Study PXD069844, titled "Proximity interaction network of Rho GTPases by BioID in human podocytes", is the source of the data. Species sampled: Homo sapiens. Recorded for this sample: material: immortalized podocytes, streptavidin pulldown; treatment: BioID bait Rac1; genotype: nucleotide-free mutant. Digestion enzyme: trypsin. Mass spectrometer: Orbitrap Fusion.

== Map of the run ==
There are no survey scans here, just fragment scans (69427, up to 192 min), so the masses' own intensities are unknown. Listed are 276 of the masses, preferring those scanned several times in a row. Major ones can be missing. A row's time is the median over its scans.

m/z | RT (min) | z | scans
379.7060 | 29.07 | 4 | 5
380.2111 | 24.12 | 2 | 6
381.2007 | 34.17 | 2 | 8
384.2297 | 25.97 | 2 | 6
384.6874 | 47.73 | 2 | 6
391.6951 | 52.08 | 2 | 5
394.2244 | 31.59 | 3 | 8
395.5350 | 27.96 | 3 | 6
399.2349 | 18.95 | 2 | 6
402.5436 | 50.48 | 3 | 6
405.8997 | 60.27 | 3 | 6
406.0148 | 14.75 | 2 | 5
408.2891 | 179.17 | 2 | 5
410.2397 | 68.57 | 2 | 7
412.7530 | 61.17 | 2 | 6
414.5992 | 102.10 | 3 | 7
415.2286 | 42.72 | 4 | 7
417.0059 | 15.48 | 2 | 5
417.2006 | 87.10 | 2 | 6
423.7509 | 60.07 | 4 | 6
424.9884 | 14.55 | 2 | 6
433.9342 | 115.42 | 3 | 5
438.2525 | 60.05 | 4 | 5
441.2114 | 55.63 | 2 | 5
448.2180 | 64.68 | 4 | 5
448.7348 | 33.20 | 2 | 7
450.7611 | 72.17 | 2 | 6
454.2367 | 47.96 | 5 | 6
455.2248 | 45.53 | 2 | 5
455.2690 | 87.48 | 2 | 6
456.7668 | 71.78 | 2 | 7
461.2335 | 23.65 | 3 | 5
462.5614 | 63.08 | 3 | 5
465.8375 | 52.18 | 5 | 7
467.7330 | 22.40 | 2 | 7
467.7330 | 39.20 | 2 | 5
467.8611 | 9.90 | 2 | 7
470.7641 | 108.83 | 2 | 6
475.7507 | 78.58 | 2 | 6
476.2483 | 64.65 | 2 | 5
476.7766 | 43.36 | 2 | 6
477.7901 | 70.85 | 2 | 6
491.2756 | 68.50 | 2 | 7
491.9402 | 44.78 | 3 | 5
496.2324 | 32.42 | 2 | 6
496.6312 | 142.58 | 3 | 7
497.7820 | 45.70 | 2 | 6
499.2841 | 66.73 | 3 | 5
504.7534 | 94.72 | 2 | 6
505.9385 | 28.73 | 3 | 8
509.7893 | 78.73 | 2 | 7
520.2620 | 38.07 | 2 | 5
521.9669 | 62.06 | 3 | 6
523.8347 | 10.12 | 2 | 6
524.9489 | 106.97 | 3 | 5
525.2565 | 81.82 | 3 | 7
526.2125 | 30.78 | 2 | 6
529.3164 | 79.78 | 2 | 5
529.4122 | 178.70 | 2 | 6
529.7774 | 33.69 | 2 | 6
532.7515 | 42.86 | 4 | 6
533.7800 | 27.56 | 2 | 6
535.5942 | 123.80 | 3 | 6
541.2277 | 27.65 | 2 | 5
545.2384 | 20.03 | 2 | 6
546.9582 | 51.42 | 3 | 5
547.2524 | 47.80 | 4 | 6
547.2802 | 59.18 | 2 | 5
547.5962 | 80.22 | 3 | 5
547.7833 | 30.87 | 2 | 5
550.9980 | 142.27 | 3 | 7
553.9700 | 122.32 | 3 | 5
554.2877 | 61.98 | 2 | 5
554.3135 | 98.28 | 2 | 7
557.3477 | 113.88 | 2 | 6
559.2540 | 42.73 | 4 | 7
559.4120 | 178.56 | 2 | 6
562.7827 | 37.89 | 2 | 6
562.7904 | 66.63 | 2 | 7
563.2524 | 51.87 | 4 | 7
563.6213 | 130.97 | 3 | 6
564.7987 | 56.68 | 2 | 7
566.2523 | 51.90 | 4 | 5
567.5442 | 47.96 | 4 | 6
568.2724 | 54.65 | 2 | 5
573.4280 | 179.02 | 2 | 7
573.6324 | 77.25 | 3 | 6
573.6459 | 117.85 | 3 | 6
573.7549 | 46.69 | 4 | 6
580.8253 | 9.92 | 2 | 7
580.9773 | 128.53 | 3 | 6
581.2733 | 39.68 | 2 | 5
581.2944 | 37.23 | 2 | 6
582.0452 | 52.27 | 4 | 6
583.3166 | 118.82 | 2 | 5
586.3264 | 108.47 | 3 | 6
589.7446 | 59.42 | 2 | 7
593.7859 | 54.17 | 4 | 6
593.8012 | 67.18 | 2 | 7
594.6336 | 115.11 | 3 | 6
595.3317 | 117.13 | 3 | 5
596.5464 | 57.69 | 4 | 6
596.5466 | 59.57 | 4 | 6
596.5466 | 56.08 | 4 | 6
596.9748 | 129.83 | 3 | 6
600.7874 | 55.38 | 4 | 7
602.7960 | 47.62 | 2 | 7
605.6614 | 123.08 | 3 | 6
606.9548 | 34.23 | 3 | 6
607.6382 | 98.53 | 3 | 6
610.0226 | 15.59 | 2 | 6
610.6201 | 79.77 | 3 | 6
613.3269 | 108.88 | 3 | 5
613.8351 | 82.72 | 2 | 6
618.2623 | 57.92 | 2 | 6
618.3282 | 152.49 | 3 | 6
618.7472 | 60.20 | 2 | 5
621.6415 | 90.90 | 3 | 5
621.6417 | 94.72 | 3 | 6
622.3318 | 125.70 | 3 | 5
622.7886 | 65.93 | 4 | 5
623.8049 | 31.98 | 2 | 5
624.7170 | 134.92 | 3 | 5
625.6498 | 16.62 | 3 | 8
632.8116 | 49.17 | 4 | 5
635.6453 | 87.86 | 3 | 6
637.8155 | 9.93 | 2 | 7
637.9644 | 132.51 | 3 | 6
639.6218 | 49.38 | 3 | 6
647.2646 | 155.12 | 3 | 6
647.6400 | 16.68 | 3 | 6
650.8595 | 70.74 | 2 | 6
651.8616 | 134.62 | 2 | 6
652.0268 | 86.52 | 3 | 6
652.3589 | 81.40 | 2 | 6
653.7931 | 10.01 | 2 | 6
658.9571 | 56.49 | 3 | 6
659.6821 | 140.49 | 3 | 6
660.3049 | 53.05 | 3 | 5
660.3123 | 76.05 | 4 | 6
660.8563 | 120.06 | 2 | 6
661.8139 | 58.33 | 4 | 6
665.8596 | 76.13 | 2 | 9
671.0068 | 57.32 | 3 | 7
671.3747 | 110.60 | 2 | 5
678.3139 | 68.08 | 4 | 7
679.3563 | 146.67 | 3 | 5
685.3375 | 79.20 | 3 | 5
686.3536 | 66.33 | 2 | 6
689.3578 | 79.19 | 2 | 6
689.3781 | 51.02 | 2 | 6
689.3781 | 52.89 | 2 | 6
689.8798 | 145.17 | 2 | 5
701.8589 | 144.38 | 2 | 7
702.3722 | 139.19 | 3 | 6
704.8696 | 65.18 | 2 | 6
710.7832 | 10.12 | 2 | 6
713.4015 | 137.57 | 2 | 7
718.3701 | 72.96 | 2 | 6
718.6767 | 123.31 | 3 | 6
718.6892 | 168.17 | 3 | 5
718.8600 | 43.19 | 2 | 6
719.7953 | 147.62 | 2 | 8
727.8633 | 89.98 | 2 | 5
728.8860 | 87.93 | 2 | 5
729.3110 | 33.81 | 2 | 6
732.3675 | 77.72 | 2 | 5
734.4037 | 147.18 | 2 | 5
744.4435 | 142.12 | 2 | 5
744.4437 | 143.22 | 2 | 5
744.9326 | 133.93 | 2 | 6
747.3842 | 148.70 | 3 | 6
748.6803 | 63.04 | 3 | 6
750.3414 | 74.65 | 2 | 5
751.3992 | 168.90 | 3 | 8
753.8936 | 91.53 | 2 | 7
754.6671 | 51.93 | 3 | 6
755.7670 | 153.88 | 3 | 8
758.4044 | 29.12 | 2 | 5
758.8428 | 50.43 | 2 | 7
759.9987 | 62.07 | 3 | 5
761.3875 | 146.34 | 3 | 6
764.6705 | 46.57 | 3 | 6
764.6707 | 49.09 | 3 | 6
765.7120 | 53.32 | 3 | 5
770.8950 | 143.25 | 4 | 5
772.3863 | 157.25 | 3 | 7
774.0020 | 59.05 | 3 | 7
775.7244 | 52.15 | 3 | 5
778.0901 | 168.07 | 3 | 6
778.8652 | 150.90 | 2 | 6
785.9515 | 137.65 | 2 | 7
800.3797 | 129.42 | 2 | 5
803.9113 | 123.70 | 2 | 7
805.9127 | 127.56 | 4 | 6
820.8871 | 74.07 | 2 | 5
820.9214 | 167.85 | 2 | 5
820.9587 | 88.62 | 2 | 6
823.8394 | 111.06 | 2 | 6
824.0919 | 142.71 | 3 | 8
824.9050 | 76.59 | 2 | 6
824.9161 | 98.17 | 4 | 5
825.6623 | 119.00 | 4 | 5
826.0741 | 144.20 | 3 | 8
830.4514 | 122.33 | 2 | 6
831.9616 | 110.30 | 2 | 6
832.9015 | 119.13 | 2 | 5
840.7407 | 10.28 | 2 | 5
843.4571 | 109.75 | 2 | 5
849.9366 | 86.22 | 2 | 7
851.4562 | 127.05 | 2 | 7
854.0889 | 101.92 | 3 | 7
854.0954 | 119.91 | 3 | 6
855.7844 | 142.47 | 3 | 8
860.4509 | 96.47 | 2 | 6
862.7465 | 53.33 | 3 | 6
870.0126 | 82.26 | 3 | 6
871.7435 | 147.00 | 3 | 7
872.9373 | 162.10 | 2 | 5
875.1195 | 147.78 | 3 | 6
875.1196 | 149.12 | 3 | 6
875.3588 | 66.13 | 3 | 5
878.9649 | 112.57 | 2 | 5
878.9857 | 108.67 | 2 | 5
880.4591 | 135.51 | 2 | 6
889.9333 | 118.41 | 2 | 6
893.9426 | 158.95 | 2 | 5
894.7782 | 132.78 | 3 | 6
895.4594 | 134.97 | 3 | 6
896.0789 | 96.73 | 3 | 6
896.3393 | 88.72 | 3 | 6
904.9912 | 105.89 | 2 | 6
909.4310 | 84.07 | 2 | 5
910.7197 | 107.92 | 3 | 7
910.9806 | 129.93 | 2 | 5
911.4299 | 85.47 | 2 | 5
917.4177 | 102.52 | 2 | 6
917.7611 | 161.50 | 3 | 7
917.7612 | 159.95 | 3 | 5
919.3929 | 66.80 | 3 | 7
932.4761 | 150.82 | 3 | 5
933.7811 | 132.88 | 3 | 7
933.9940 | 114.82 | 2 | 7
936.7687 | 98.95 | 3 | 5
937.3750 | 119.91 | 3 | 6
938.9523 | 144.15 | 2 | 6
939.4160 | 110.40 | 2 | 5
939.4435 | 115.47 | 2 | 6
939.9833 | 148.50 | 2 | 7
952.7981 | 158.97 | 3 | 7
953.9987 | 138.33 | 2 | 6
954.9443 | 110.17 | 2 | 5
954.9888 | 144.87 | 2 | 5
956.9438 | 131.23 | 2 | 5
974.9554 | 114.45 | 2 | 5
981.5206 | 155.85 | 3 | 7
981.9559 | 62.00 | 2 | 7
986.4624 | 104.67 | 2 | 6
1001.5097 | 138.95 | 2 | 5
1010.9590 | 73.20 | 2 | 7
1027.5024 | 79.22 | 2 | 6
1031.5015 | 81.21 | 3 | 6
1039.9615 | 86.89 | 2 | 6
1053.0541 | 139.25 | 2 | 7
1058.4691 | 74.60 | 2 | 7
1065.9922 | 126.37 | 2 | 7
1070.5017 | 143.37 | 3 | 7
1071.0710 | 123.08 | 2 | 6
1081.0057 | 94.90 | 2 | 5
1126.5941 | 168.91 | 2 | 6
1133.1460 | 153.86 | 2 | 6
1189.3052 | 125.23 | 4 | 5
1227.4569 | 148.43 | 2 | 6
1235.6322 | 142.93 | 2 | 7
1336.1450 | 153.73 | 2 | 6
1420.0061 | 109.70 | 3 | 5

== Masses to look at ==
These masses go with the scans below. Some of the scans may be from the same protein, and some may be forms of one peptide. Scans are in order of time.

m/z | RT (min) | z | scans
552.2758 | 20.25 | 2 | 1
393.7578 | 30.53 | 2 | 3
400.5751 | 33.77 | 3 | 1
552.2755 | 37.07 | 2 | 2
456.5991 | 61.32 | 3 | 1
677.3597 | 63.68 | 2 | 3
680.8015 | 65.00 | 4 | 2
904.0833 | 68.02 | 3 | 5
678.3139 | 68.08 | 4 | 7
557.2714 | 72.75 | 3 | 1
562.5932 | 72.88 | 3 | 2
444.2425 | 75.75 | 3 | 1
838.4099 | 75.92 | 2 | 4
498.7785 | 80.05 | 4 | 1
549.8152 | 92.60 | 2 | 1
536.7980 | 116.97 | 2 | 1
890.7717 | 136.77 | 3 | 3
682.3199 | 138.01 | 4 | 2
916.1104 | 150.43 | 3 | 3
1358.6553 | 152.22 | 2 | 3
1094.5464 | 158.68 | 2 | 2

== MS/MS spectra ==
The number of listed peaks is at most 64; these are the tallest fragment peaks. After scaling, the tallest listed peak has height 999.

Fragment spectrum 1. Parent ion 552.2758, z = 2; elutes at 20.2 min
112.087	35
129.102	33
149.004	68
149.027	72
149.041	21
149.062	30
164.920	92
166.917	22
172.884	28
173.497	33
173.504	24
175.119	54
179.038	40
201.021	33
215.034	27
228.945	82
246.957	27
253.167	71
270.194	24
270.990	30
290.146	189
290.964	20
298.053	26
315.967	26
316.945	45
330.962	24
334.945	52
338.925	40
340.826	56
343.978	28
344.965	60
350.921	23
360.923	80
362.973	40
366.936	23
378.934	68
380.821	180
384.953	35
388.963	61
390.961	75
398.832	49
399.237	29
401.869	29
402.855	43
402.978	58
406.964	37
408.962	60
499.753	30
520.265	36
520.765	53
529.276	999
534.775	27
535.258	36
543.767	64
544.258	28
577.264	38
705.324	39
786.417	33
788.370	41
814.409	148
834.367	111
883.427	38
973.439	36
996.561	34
Fragment ions: 175.119 (y1 +R), 290.146 (y2 +S[Formyl]), 577.264 (y5 +GTE), 705.324 (y6 +Q), 834.367 (y7 +E), 270.194 (b2 +LR), 399.237 (b3 +E), 814.409 (b7), 973.439 (y8-NH3), 253.167 (b2-NH3), 786.417 (a7), 543.767 (precursor-NH3 2+), 112.087 (R-NH3 immonium)
Sequences that fit: {"LREQGTES[Formyl]R": "90%"}
Protein: Lamina-associated polypeptide 2, isoforms beta/gamma (TMPO, P42167)

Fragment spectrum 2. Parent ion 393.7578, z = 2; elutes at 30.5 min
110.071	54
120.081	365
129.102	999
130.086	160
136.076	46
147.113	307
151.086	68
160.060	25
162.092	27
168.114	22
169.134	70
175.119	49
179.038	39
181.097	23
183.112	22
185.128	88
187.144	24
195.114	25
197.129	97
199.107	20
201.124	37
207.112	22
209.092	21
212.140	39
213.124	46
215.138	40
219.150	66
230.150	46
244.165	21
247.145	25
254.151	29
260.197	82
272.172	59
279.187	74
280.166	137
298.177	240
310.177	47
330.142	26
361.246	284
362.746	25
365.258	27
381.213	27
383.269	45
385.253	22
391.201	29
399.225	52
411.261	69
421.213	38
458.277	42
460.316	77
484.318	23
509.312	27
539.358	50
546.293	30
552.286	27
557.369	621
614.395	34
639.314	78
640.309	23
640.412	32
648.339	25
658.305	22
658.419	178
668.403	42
Fragment ions: 147.113 (y1 +K), 260.197 (y2 +L), 361.246 (y3 +T), 460.316 (y4 +V), 557.369 (y5 +P), 279.187 (y5 2+), 658.419 (y6 +T), 230.150 (b2 +KT), 640.412 (b6), 129.102 (y1-H2O), 130.086 (y1-NH3), 539.358 (y5-H2O), 212.140 (b2-H2O), 213.124 (b2-NH3), 310.177 (b3-NH3), 509.312 (b5-H2O), 280.166 (TPV-H2O internal), 298.177 (TPV internal), 399.225 (TPVT internal), 411.261 (PVTL internal)
Sequences that fit: {"KTPVTLK": "99%"}
Protein: Lamina-associated polypeptide 2, isoforms beta/gamma (TMPO, P42167)

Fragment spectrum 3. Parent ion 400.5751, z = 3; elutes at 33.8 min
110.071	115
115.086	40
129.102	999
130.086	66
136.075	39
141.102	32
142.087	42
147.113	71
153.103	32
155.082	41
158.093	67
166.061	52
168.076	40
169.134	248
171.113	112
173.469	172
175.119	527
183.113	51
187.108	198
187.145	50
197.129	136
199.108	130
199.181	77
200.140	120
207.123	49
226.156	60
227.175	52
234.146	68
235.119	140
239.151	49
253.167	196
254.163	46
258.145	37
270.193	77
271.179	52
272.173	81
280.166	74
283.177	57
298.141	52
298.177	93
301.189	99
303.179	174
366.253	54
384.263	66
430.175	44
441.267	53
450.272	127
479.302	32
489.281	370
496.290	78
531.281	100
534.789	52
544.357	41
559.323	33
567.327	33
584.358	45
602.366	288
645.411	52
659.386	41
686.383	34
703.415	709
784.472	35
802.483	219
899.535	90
Fragment ions: 175.119 (y1 +R), 303.179 (y2 +Q), 489.281 (y3 +K[Carboxymethyl]), 602.366 (y4 +L), 703.415 (y5 +T), 802.483 (y6 +V), 899.535 (y7 +P), 450.272 (y7 2+), 200.140 (b2 +AK), 301.189 (b3 +T), 158.093 (y1-NH3), 584.358 (y4-H2O), 686.383 (y5-NH3), 784.472 (y6-H2O), 441.267 (y7-H2O 2+), 183.113 (b2-NH3), 283.177 (b3-H2O), 479.302 (b5-H2O), 169.134 (PV-CO internal), 171.113 (TP-CO internal), 197.129 (PV internal), 199.108 (TP internal), 280.166 (TPV-H2O internal), 298.177 (TPV internal)
Sequences that fit: {"AKTPVTLK[Carboxymethyl]QR": "75%", "other": "25%"}
Protein: Lamina-associated polypeptide 2, isoforms beta/gamma (TMPO, P42167), if the peptide is right

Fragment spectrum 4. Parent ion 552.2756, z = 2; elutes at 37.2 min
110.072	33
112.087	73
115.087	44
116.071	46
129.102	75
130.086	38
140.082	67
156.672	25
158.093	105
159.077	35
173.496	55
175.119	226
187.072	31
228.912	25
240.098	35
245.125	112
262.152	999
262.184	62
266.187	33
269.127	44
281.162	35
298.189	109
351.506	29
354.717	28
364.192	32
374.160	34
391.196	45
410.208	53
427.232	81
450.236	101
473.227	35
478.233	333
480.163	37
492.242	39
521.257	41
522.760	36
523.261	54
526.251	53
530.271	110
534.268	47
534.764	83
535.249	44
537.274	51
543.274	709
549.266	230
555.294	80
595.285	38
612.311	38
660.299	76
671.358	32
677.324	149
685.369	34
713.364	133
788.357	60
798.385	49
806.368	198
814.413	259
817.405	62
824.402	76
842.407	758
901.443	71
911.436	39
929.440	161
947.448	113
Fragment ions: 175.119 (y1 +R), 262.152 (y2 +S), 391.196 (y3 +E), 492.242 (y4 +T), 549.266 (y5 +G), 677.324 (y6 +Q), 806.368 (y7 +E), 298.189 (b2 +[Formyl]-LR), 427.232 (b3 +E), 555.294 (b4 +Q), 612.311 (b5 +G), 713.364 (b6 +T), 842.407 (b7 +E), 929.440 (b8 +S), 158.093 (y1-NH3), 245.125 (y2-NH3), 660.299 (y6-NH3), 788.357 (y7-H2O), 473.227 (y8-NH3 2+), 281.162 (b2-NH3), 410.208 (b3-NH3), 537.274 (b4-H2O), 595.285 (b5-NH3), 824.402 (b7-H2O), 911.436 (b8-H2O), 685.369 (a6), 814.413 (a7), 901.443 (a8), 543.274 (precursor-H2O 2+), 159.077 (GT internal), 112.087 (R-NH3 immonium)
Sequences that fit: {"[Formyl]-LREQGTESR": "90%"}
Protein: Lamina-associated polypeptide 2, isoforms beta/gamma (TMPO, P42167)

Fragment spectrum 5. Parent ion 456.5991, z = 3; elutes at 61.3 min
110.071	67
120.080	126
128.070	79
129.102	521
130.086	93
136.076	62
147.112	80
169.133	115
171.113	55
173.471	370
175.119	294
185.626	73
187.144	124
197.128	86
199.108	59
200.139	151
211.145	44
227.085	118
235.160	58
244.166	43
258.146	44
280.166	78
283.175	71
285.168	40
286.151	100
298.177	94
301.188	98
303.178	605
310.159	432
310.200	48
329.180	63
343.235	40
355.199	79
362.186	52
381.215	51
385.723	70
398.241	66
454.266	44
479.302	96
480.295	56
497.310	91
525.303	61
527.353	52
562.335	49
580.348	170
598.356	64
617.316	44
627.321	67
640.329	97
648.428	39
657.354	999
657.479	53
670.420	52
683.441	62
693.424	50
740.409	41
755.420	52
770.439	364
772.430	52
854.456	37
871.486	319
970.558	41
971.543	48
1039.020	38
Fragment ions: 175.119 (y1 +R), 303.178 (y2 +Q), 657.354 (y3 +K[Biotin]), 329.180 (y3 2+), 770.439 (y4 +L), 385.723 (y4 2+), 871.486 (y5 +T), 970.558 (y6 +V), 200.139 (b2 +AK), 301.188 (b3 +T), 398.241 (b4 +P), 497.310 (b5 +V), 598.356 (b6 +T), 285.168 (y2-H2O), 286.151 (y2-NH3), 640.329 (y3-NH3), 854.456 (y5-NH3), 525.303 (y7-H2O 2+), 283.175 (b3-H2O), 381.215 (b4-NH3), 479.302 (b5-H2O), 580.348 (b6-H2O), 693.424 (b7-H2O), 169.133 (PV-CO internal), 171.113 (TP-CO internal), 197.128 (PV internal), 199.108 (TP internal), 280.166 (TPV-H2O internal), 298.177 (TPV internal)
Sequences that fit: {"AKTPVTLK[Biotin]QR": "90%"}
Protein: Lamina-associated polypeptide 2, isoforms beta/gamma (TMPO, P42167)

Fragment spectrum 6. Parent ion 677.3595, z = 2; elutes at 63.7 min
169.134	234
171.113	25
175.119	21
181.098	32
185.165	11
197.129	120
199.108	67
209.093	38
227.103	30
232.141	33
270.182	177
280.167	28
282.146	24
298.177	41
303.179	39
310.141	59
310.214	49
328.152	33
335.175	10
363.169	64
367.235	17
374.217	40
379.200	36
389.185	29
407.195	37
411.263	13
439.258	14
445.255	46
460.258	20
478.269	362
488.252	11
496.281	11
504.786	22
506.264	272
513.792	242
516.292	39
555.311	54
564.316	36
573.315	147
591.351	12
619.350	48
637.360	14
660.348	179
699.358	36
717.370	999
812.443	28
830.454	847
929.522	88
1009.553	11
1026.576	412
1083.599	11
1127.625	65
Fragment ions: 175.119 (y1 +R), 232.141 (y2 +G), 303.179 (y3 +A), 374.217 (y4 +A), 445.255 (y5 +A), 516.292 (y6 +A), 573.315 (y7 +G), 660.348 (y8 +S), 717.370 (y9 +G), 830.454 (y10 +L), 929.522 (y11 +V), 1026.576 (y12 +P), 513.792 (y12 2+), 1127.625 (y13 +T), 564.316 (y13 2+), 227.103 (b2 +EP), 328.152 (b3 +T), 637.360 (b6 +PVL), 699.358 (y9-H2O), 812.443 (y10-H2O), 1009.553 (y12-NH3), 504.786 (y12-H2O 2+), 555.311 (y13-H2O 2+), 209.093 (b2-H2O), 310.141 (b3-H2O), 407.195 (b4-H2O), 506.264 (b5-H2O), 619.350 (b6-H2O), 199.108 (a2), 169.134 (PV-CO internal), 171.113 (LG internal), 197.129 (PV internal), 270.182 (VLG internal), 280.167 (TPV-H2O internal), 298.177 (TPV internal), 310.214 (PVL internal), 367.235 (PVLG internal), 411.263 (TPVL internal)
Sequences that fit: {"EPTPVLGSGAAAAGR": "99%"}
Protein: Lamina-associated polypeptide 2, isoforms beta/gamma (TMPO, P42167)

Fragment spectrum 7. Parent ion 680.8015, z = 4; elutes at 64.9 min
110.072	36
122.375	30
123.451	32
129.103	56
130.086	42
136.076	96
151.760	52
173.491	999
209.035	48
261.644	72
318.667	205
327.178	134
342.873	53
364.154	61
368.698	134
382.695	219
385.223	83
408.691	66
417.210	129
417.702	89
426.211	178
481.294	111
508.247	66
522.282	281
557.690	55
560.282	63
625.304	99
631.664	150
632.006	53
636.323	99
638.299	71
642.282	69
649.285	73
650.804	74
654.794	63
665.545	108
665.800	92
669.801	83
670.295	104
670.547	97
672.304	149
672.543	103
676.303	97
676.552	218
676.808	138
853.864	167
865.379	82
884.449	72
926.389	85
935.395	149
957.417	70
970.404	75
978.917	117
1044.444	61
Fragment ions: 853.864 (y16 2+), 935.395 (y17 2+ +Y), 978.917 (y18 2+ +S), 385.223 (b3 +RVE), 522.282 (b4 +H), 261.644 (b4 2+), 636.323 (b5 +N), 318.667 (b5 2+), 382.695 (b6 2+ +Q), 426.211 (b7 2+ +S), 650.804 (b11 2+), 129.103 (y1-H2O), 130.086 (y1-NH3), 926.389 (y17-H2O 2+), 970.404 (y18-NH3 2+), 417.210 (b7-H2O 2+), 417.702 (b7-NH3 2+), 676.303 (precursor-H2O 4+), 676.552 (precursor-NH3 4+), 110.072 (H immonium), 136.076 (Y immonium), 676.808 (precursor-NH3 4+ 13C)
Sequences that fit: {"RVEHNQSYSQAGITETEWTSGSSK, carrying a calcium ion in place of two protons (+37.947 Da) at an undetermined site": "40%", "other": "60%"}
Protein: Lamina-associated polypeptide 2, isoforms beta/gamma (TMPO, P42167), if the peptide is right

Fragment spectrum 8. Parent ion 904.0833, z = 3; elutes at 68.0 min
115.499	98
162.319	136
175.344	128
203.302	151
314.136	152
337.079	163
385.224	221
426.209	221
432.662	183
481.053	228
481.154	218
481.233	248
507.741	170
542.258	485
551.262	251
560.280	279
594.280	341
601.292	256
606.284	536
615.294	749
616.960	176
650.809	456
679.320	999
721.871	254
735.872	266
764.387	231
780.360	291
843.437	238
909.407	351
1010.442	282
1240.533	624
Fragment ions: 594.280 (y6), 780.360 (y7 +W), 909.407 (y8 +E), 1010.442 (y9 +T), 1240.533 (y11 +TE), 385.224 (b3 +RVE), 764.387 (b6 +HNQ), 426.209 (b7 2+ +S), 507.741 (b8 2+ +Y), 551.262 (b9 2+ +S), 615.294 (b10 2+ +Q), 650.809 (b11 2+ +A), 679.320 (b12 2+ +G), 735.872 (b13 2+ +I), 542.258 (b9-H2O 2+), 606.284 (b10-H2O 2+)
Sequences that fit: {"RVEHNQSYSQAGITETEWTS[Formyl]GSSK": "25%", "RVEHNQSYSQAGITETEWTSGS[Formyl]SK": "25%", "RVEHNQSYSQAGITETEWTSGSS[Formyl]K": "25%", "RVEHNQSYSQAGITETEWT[Formyl]SGSSK": "10%"}
Positional isomers that this scan does not fully resolve.
Protein: Lamina-associated polypeptide 2, isoforms beta/gamma (TMPO, P42167)

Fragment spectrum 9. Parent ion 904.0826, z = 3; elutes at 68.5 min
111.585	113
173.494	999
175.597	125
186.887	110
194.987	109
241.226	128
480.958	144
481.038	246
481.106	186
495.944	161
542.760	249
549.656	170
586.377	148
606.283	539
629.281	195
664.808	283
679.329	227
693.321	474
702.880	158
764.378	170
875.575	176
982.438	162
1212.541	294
Fragment ions: 982.438 (y9), 1212.541 (y11 +TE), 764.378 (b6), 629.281 (b10 2+), 664.808 (b11 2+ +A), 693.321 (b12 2+ +G)
Sequences that fit: {"RVEHNQSYS[Formyl]QAGITETEWTSGSSK": "15%", "RVEHNQS[Formyl]YSQAGITETEWTSGSSK": "15%", "[Formyl]-RVEHNQSYSQAGITETEWTSGSSK": "5%", "other": "65%"}
Positional isomers that this scan does not fully resolve.
Protein: Lamina-associated polypeptide 2, isoforms beta/gamma (TMPO, P42167), if the peptide is right

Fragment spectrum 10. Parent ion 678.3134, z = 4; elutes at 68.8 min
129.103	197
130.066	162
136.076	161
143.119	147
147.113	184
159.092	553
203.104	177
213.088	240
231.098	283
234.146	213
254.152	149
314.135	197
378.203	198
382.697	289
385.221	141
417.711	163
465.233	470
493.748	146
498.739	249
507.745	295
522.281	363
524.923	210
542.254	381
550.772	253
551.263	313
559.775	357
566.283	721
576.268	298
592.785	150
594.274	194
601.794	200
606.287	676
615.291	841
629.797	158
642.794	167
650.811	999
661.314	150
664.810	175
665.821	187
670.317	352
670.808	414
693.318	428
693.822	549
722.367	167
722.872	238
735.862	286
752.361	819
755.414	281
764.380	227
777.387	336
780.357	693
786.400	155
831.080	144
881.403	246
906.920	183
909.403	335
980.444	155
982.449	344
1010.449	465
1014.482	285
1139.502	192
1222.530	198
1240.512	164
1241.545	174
Fragment ions: 147.113 (y1 +K), 234.146 (y2 +S), 378.203 (y4 +GS), 465.233 (y5 +S), 566.283 (y6 +T), 752.361 (y7 +W), 881.403 (y8 +E), 1010.449 (y9 +T[Formyl]), 1139.502 (y10 +E), 385.221 (b3 +RVE), 522.281 (b4 +H), 764.380 (b6 +NQ), 382.697 (b6 2+), 1014.482 (b8 +SY), 507.745 (b8 2+), 551.263 (b9 2+ +S), 615.291 (b10 2+ +Q), 650.811 (b11 2+ +A), 735.862 (b13 2+ +GI), 129.103 (y1-H2O), 1222.530 (y11-H2O), 498.739 (b8-H2O 2+), 542.254 (b9-H2O 2+), 606.287 (b10-H2O 2+), 670.317 (b12-H2O 2+), 670.808 (b12-NH3 2+), 777.387 (b14-H2O 2+), 906.920 (b16-NH3 2+), 203.104 (TE-CO internal), 213.088 (TE-H2O internal), 231.098 (TE internal), 136.076 (Y immonium), 159.092 (W immonium)
Sequences that fit: {"RVEHNQSYSQAGITET[Formyl]EWTSGSSK": "45%", "RVEHNQSYSQAGITETEWT[Formyl]SGSSK": "35%", "other": "20%"}
Positional isomers that this scan does not fully resolve.
Protein: Lamina-associated polypeptide 2, isoforms beta/gamma (TMPO, P42167), if the peptide is right

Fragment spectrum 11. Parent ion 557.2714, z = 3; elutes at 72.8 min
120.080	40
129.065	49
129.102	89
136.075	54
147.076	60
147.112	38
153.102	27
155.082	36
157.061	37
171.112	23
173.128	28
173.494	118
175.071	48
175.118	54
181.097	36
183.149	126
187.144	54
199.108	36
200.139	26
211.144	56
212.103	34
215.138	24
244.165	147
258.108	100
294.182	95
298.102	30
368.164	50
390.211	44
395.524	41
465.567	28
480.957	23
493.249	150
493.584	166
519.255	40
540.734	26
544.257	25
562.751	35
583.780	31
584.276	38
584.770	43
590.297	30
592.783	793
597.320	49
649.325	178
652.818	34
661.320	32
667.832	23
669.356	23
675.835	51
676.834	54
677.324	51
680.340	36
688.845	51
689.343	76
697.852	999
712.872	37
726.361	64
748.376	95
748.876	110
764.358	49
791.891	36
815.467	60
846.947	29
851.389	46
Fragment ions: no assignments
Sequences that fit: unassigned

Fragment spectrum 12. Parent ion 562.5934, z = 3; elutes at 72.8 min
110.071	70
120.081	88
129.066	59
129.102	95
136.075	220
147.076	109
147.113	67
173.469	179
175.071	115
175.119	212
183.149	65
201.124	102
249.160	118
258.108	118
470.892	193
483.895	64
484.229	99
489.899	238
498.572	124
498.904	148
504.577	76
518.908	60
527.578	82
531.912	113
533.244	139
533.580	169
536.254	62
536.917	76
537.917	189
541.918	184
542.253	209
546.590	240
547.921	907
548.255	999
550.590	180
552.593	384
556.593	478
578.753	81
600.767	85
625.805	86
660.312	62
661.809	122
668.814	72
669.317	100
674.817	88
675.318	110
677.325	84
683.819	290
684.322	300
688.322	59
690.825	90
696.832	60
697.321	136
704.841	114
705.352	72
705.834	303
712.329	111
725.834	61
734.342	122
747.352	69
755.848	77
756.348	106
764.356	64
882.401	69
Fragment ions: no assignments
Sequences that fit: unidentified

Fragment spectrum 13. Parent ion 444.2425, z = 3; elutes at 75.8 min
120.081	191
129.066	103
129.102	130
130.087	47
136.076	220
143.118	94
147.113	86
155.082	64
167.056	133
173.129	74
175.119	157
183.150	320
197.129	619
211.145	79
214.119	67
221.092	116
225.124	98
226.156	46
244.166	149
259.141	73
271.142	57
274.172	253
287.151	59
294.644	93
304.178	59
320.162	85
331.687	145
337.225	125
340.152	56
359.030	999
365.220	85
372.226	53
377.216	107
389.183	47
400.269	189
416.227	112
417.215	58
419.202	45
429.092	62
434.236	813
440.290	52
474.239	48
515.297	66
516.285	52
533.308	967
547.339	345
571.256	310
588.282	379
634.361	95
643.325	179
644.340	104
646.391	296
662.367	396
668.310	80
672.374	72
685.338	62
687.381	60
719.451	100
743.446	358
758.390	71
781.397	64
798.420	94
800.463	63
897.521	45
Fragment ions: 175.119 (y1 +R), 377.216 (y3 +TT), 434.236 (y4 +G), 533.308 (y5 +V), 646.391 (y6 +I), 743.446 (y7 +P), 372.226 (y7 2+), 800.463 (y8 +G), 897.521 (y9 +P), 221.092 (b2 +YG), 320.162 (b3 +V), 588.282 (b6 +NPG), 685.338 (b7 +P), 798.420 (b8 +I), 259.141 (y2-NH3), 416.227 (y4-H2O), 417.215 (y4-NH3), 515.297 (y5-H2O), 516.285 (y5-NH3), 571.256 (b6-NH3), 668.310 (b7-NH3), 781.397 (b8-NH3), 155.082 (PG internal), 183.150 (PI-CO internal), 211.145 (PI internal), 214.119 (VN internal), 271.142 (GVN internal), 365.220 (PGPI internal), 136.076 (Y immonium)
Sequences that fit: {"YGVNPGPIVGTTR": "99%"}
Protein: Lamina-associated polypeptide 2, isoforms beta/gamma (TMPO, P42167)

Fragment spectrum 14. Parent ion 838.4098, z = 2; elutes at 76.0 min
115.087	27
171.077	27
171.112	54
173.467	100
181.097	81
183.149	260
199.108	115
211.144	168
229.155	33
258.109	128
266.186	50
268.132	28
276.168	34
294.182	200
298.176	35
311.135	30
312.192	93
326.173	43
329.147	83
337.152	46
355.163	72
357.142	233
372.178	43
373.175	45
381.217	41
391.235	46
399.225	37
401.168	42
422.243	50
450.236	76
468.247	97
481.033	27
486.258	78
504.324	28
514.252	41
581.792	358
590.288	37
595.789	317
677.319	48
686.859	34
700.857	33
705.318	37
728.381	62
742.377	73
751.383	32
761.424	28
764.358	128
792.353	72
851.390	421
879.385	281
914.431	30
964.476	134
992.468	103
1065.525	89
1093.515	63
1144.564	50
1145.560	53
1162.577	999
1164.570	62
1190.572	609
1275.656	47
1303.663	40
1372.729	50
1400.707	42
Fragment ions: 276.168 (y2 +TR), 590.288 (y5 +AEN), 677.319 (y6 +S), 764.358 (y7 +S), 851.390 (y8 +S), 964.476 (y9 +I), 1093.515 (y10 +T[Formyl]), 1190.572 (y11 +P), 595.789 (y11 2+), 1303.663 (y12 +L), 1400.707 (y13 +P), 700.857 (y13 2+), 751.383 (y14 2+ +T), 373.175 (b4), 486.258 (b5 +L), 742.377 (y14-H2O 2+), 258.109 (b3-H2O), 355.163 (b4-H2O), 468.247 (b5-H2O), 294.182 (TPL-H2O internal), 312.192 (TPL internal), 399.225 (STPL internal), 514.252 (PT[Formyl]ISS internal)
Sequences that fit: {"SSTPLPT[Formyl]ISSSAENTR": "50%", "SSTPLPTIS[Formyl]SSAENTR": "20%", "SSTPLPTISSS[Formyl]AENTR": "5%", "SSTPLPTISS[Formyl]SAENTR": "5%", "other": "20%"}
Positional isomers that this scan does not fully resolve.
Protein: Lamina-associated polypeptide 2, isoforms beta/gamma (TMPO, P42167), if the peptide is right

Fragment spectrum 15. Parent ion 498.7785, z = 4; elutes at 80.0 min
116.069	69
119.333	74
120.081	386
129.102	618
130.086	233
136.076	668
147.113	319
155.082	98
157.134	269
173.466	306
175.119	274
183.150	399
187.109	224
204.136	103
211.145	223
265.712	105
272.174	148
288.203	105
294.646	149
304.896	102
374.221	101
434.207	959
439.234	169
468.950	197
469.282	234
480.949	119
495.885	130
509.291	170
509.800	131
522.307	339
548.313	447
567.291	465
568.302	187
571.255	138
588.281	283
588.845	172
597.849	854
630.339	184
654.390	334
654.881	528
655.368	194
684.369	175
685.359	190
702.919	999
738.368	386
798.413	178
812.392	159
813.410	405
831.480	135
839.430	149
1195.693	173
Compared with scan 13, this peptide measures about 661.38 Da heavier. The peaks in common include that scan's b6 and b8. Moved by the same mass, divided by the ion's charge: scan 13's y7 2+ to 702.919 (y12 2+ here).
Fragment ions: 147.113 (y1 +K), 469.282 (y7 2+), 548.313 (y9 2+ +GT), 597.849 (y10 2+ +V), 654.390 (y11 2+ +I), 702.919 (y12 2+ +P), 468.950 (y12 3+), 434.207 (b4), 588.281 (b6 +PG), 798.413 (b8 +PI), 129.102 (y1-H2O), 130.086 (y1-NH3), 588.845 (y10-H2O 2+), 571.255 (b6-NH3), 155.082 (PG internal), 183.150 (PI-CO internal), 211.145 (PI internal), 136.076 (Y immonium)
Sequences that fit: {"YGVNPGPIVGTTRKLYEK": "90%"}
Protein: Lamina-associated polypeptide 2, isoforms beta/gamma (TMPO, P42167)

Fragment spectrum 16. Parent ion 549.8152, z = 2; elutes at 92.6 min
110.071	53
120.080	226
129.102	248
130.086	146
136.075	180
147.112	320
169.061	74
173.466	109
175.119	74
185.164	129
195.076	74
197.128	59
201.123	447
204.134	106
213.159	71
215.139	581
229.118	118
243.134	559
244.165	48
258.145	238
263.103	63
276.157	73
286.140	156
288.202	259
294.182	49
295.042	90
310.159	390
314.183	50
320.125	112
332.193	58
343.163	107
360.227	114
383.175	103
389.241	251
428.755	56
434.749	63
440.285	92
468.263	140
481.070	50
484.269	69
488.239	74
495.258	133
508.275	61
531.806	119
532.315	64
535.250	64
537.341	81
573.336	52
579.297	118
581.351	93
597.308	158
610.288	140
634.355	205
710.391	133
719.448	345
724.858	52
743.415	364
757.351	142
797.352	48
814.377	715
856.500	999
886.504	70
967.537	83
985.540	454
Fragment ions: 147.112 (y1 +K), 276.157 (y2 +E), 389.241 (y3 +L), 743.415 (y4 +K[Biotin]), 856.500 (y5 +L), 428.755 (y5 2+), 985.540 (y6 +E), 243.134 (b2 +IE), 710.391 (b4 +LK[Biotin]), 129.102 (y1-H2O), 130.086 (y1-NH3), 258.145 (y2-H2O), 967.537 (y6-H2O), 484.269 (y6-H2O 2+), 215.139 (a2), 579.297 (ELK[Biotin]-H2O internal), 581.351 (LK[Biotin]L internal), 597.308 (ELK[Biotin] internal)
Sequences that fit: {"IELK[Biotin]LEK": "90%"}
Protein: Lamina-associated polypeptide 2, isoforms beta/gamma (TMPO, P42167) (or a close relative)

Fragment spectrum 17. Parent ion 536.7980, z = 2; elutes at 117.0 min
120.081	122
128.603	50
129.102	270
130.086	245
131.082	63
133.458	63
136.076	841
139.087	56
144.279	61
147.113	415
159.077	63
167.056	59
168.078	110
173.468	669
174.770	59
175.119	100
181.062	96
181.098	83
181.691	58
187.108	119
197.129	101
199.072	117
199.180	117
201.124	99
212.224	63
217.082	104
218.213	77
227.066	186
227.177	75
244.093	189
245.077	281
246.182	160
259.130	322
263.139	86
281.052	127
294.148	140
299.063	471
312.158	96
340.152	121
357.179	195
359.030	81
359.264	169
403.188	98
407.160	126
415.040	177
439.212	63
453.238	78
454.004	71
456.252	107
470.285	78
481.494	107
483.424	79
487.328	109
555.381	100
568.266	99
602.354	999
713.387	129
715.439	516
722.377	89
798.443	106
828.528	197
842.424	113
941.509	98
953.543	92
Fragment ions: 147.113 (y1 +K), 246.182 (y2 +V), 359.264 (y3 +L), 487.328 (y4 +Q), 602.354 (y5 +D), 715.439 (y6 +L), 828.528 (y7 +L), 245.077 (b2 +ED), 129.102 (y1-H2O), 130.086 (y1-NH3), 227.066 (b2-H2O), 340.152 (b3-H2O), 453.238 (b4-H2O), 568.266 (b5-H2O), 217.082 (a2), 357.179 (LDQ internal)
Sequences that fit: {"EDLLDQLVK": "99%"}
Protein: Lamina-associated polypeptide 2, isoforms beta/gamma (TMPO, P42167)

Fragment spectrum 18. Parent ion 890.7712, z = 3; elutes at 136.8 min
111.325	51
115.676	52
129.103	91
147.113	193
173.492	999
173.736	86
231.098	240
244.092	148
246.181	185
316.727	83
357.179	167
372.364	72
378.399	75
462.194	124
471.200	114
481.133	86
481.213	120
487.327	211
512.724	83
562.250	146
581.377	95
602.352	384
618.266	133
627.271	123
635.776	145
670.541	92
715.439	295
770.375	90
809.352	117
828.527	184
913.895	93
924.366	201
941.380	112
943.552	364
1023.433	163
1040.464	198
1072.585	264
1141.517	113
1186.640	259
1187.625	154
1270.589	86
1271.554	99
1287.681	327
Fragment ions: 147.113 (y1 +K), 246.181 (y2 +V), 487.327 (y4 +QL), 602.352 (y5 +D), 715.439 (y6 +L), 828.527 (y7 +L), 943.552 (y8 +D), 1072.585 (y9 +E), 1186.640 (y10 +N), 1287.681 (y11 +T), 941.380 (b8), 471.200 (b8 2+), 1040.464 (b9 +V), 1141.517 (b10 +T), 635.776 (b11 2+ +E), 129.103 (y1-H2O), 924.366 (b8-NH3), 462.194 (b8-H2O 2+), 1023.433 (b9-NH3), 562.250 (b10-H2O 2+), 627.271 (b11-NH3 2+), 231.098 (TE internal), 244.092 (NE internal), 357.179 (LDQ internal)
Sequences that fit: {"QEDKDD[Dehydrated]LDVTELTNEDLLDQLVK": "20%", "QEDKDDLD[Dehydrated]VTELTNEDLLDQLVK": "20%", "QED[Dehydrated]KDDLDVTELTNEDLLDQLVK": "20%", "QEDKD[Dehydrated]DLDVTELTNEDLLDQLVK": "20%", "other": "20%"}
Positional isomers that this scan does not fully resolve.
Protein: Lamina-associated polypeptide 2, isoforms beta/gamma (TMPO, P42167)

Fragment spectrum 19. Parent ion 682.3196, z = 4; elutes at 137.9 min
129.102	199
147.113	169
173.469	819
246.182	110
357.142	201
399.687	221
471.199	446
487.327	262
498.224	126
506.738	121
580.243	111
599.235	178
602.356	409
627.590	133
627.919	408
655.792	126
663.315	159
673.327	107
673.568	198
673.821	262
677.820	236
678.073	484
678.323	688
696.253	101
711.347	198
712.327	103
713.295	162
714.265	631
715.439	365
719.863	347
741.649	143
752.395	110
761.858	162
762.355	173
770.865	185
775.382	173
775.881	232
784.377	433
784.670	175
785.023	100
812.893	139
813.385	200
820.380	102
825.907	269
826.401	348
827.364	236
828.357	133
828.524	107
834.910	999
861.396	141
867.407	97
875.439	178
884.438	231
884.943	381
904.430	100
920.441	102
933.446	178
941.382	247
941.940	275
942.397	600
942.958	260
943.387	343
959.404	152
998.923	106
Relative to scan 17, this peptide measures about 1653.67 Da heavier. The peaks in common include scan 17's y1, y2, y4, y5, y6 and y7.
Fragment ions: 147.113 (y1 +K), 246.182 (y2 +V), 487.327 (y4 +QL), 602.356 (y5 +D), 715.439 (y6 +L), 828.524 (y7 +L), 663.315 (y11 2+), 719.863 (y12 2+ +L), 784.377 (y13 2+ +E), 834.910 (y14 2+ +T), 884.438 (y15 2+ +V), 959.404 (b8), 129.102 (y1-H2O), 711.347 (y12-NH3 2+), 775.382 (y13-H2O 2+), 775.881 (y13-NH3 2+), 825.907 (y14-H2O 2+), 826.401 (y14-NH3 2+), 875.439 (y15-H2O 2+), 933.446 (y16-NH3 2+), 599.235 (b5-NH3), 714.265 (b6-NH3), 357.142 (b6-H2O 2+), 941.382 (b8-H2O), 471.199 (b8-H2O 2+), 677.820 (precursor-H2O 4+), 678.073 (precursor-NH3 4+), 678.323 (precursor-NH3 4+ 13C), 884.943 (y15 2+ 13C)
Sequences that fit: {"QEDKDDLDVTELTNEDLLDQLVK plus a calcium ion in place of two protons (+37.947 Da), site not determined": "90%"}
Protein: Lamina-associated polypeptide 2, isoforms beta/gamma (TMPO, P42167)

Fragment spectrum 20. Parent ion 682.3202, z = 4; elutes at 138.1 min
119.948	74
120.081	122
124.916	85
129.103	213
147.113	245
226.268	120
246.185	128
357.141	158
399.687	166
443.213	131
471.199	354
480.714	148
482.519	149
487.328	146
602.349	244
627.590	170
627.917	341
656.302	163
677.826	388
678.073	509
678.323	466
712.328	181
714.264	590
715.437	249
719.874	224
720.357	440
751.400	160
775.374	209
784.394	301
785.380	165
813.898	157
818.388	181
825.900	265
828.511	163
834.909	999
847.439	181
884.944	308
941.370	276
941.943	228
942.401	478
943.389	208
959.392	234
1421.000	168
The same precursor as scan 19 and at about the same time. A modification may sit on another residue here, which would move the fragments between the two sites. Shared peaks include scan 19's y1, y2, y4, y5, y6, y7, y13 2+ and y14 2+.
Fragment ions: 147.113 (y1 +K), 246.185 (y2 +V), 487.328 (y4 +QL), 602.349 (y5 +D), 715.437 (y6 +L), 828.511 (y7 +L), 784.394 (y13 2+), 834.909 (y14 2+ +T), 941.943 (y16 2+ +DV), 785.380 (y20 3+), 959.392 (b8), 129.103 (y1-H2O), 775.374 (y13-H2O 2+), 825.900 (y14-H2O 2+), 714.264 (b6-NH3), 357.141 (b6-H2O 2+), 941.370 (b8-H2O), 471.199 (b8-H2O 2+), 677.826 (precursor-H2O 4+), 678.073 (precursor-NH3 4+), 443.213 (DLDV internal), 678.323 (precursor-NH3 4+ 13C)
Sequences that fit: {"QEDKDDLDVTELTNEDLLDQLVK with a calcium ion in place of two protons (+37.947 Da); the site is not settled": "90%"}
Protein: Lamina-associated polypeptide 2, isoforms beta/gamma (TMPO, P42167)

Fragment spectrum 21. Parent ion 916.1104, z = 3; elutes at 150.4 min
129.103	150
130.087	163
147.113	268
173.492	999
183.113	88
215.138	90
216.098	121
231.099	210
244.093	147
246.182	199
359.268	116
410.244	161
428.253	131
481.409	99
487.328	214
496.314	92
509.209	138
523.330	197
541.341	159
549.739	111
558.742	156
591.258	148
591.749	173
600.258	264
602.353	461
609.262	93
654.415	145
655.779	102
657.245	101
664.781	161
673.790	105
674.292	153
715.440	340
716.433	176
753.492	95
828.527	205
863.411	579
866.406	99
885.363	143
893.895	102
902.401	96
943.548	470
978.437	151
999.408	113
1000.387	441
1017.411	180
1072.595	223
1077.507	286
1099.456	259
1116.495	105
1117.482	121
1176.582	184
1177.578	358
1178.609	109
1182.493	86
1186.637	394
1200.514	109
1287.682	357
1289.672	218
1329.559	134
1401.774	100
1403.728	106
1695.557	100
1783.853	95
Compared with scan 20, this peptide measures about 20.06 Da heavier. The peaks in common include scan 20's y1, y2, y4, y5, y6 and y7.
Fragment ions: 147.113 (y1 +K), 246.182 (y2 +V), 359.268 (y3 +L), 487.328 (y4 +Q), 602.353 (y5 +D), 715.440 (y6 +L), 828.527 (y7 +L), 943.548 (y8 +D), 1072.595 (y9 +E), 1186.637 (y10 +N), 1287.682 (y11 +T), 1017.411 (b8), 509.209 (b8 2+), 1116.495 (b9 +V), 558.742 (b9 2+), 609.262 (b10 2+ +T), 673.790 (b11 2+ +E), 902.401 (b15 2+), 129.103 (y1-H2O), 130.087 (y1-NH3), 1178.609 (y20-H2O 2+), 657.245 (b5-NH3), 885.363 (b7-NH3), 999.408 (b8-H2O), 1000.387 (b8-NH3), 1099.456 (b9-NH3), 549.739 (b9-H2O 2+), 1200.514 (b10-NH3), 600.258 (b10-H2O 2+), 1329.559 (b11-NH3), 664.781 (b11-H2O 2+), 893.895 (b15-NH3 2+), 216.098 (TN internal), 231.099 (TE internal), 244.093 (NE internal), 674.292 (b11 2+ 13C)
Sequences that fit: {"QEDK[Carboxymethyl]DDLDVTELTNEDLLDQLVK": "70%", "other": "30%"}
Protein: Lamina-associated polypeptide 2, isoforms beta/gamma (TMPO, P42167), if the peptide is right

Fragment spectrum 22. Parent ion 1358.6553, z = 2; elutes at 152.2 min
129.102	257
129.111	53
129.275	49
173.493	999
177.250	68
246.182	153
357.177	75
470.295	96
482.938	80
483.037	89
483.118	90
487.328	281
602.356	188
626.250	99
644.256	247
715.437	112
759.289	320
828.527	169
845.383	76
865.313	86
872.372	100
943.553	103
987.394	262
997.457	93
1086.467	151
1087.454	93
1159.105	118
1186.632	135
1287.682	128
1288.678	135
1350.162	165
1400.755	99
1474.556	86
Against scan 19, the neutral mass is about 9.95 Da lighter. The peaks in common include scan 19's y2, y4, y5, y6 and y7.
Fragment ions: 246.182 (y2 +VK), 487.328 (y4 +QL), 602.356 (y5 +D), 715.437 (y6 +L), 828.527 (y7 +L), 943.553 (y8 +D), 1186.632 (y10 +NE), 1287.682 (y11 +T), 1400.755 (y12 +L), 644.256 (b5), 759.289 (b6 +D), 872.372 (b7 +L), 987.394 (b8 +D), 1086.467 (b9 +V), 129.102 (y1-H2O), 470.295 (y4-NH3), 626.250 (b5-H2O), 1350.162 (precursor-NH3 2+), 357.177 (LDQ internal), 1288.678 (y11 13C)
Sequences that fit: {"[Formyl]-QEDKDDLDVTELTNEDLLDQLVK": "85%", "other": "15%"}
Protein: Lamina-associated polypeptide 2, isoforms beta/gamma (TMPO, P42167)

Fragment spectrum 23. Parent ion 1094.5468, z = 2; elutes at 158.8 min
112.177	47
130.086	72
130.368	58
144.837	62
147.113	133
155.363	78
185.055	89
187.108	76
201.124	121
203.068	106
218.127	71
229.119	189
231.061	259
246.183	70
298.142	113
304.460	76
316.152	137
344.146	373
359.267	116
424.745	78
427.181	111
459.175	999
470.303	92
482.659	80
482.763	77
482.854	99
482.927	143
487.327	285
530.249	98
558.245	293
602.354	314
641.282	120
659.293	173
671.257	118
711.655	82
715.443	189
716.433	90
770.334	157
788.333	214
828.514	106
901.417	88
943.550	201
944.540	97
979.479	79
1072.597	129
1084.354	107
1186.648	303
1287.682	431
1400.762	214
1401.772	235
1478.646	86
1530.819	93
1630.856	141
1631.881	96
Relative to scan 17, this peptide measures about 1115.50 Da heavier. The peaks in common include scan 17's y1, y2, y3, y4, y5, y6 and y7.
Fragment ions: 147.113 (y1 +K), 246.183 (y2 +V), 359.267 (y3 +L), 487.327 (y4 +Q), 602.354 (y5 +D), 715.443 (y6 +L), 828.514 (y7 +L), 943.550 (y8 +D), 1072.597 (y9 +E), 1186.648 (y10 +N), 1287.682 (y11 +T), 1400.762 (y12 +L), 1630.856 (y14 +TE), 231.061 (b2 +DD), 344.146 (b3 +L), 459.175 (b4 +D), 558.245 (b5 +V), 659.293 (b6 +T), 788.333 (b7 +E), 901.417 (b8 +L), 130.086 (y1-NH3), 470.303 (y4-NH3), 641.282 (b6-H2O), 770.334 (b7-H2O), 203.068 (a2), 316.152 (a3), 530.249 (a5), 201.124 (VT internal), 229.119 (DL internal), 1401.772 (y12 13C)
Sequences that fit: {"DDLDVTELTNEDLLDQLVK": "99%"}
Protein: Lamina-associated polypeptide 2, isoforms beta/gamma (TMPO, P42167)

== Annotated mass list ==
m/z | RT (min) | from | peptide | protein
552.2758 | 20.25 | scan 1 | LREQGTES[Formyl]R | TMPO
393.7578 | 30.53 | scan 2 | KTPVTLK | TMPO
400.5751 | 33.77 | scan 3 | AKTPVTLK[Carboxymethyl]QR (uncertain) | TMPO, if the peptide is right
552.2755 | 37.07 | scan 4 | [Formyl]-LREQGTESR | TMPO
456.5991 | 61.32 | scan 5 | AKTPVTLK[Biotin]QR | TMPO
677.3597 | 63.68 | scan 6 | EPTPVLGSGAAAAGR | TMPO
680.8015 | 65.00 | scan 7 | RVEHNQSYSQAGITETEWTSGSSK plus a calcium ion in place of two protons (+37.947 Da), site not determined (only a guess) | TMPO, if the peptide is right
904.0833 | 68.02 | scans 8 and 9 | RVEHNQSYSQAGITETEWTS[Formyl]GSSK (site uncertain) | TMPO
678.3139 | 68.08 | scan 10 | RVEHNQSYSQAGITET[Formyl]EWTSGSSK (only a guess) | TMPO, if the peptide is right
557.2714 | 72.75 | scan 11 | unknown | -
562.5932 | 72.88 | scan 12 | unknown | -
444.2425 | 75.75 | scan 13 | YGVNPGPIVGTTR | TMPO
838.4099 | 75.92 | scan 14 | SSTPLPT[Formyl]ISSSAENTR (only a guess) | TMPO, if the peptide is right
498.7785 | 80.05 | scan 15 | YGVNPGPIVGTTRKLYEK | TMPO
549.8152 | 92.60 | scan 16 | IELK[Biotin]LEK | TMPO (or a close relative)
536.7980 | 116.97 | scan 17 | EDLLDQLVK | TMPO
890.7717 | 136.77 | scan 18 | QEDKDD[Dehydrated]LDVTELTNEDLLDQLVK (site uncertain) | TMPO
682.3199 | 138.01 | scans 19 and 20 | QEDKDDLDVTELTNEDLLDQLVK with a calcium ion in place of two protons (+37.947 Da) (unlocalised) | TMPO
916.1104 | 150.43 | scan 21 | QEDK[Carboxymethyl]DDLDVTELTNEDLLDQLVK (uncertain) | TMPO, if the peptide is right
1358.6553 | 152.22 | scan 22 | [Formyl]-QEDKDDLDVTELTNEDLLDQLVK | TMPO
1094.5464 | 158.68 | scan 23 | DDLDVTELTNEDLLDQLVK | TMPO

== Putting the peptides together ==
- Scans 1, 2, 4, 5, 6, 8, 13, 15, 16, 17, 18, 19, 20, 22 and 23: 11 peptides of Lamina-associated polypeptide 2, isoforms beta/gamma (TMPO, P42167). These scans cover residues 72-86, 104-144, 149-157, 192-198 and 206-239 of its 454 residues. 1 of the peptides could also come from a close relative. Scans 3, 7, 9, 10, 14 and 21 may belong here too.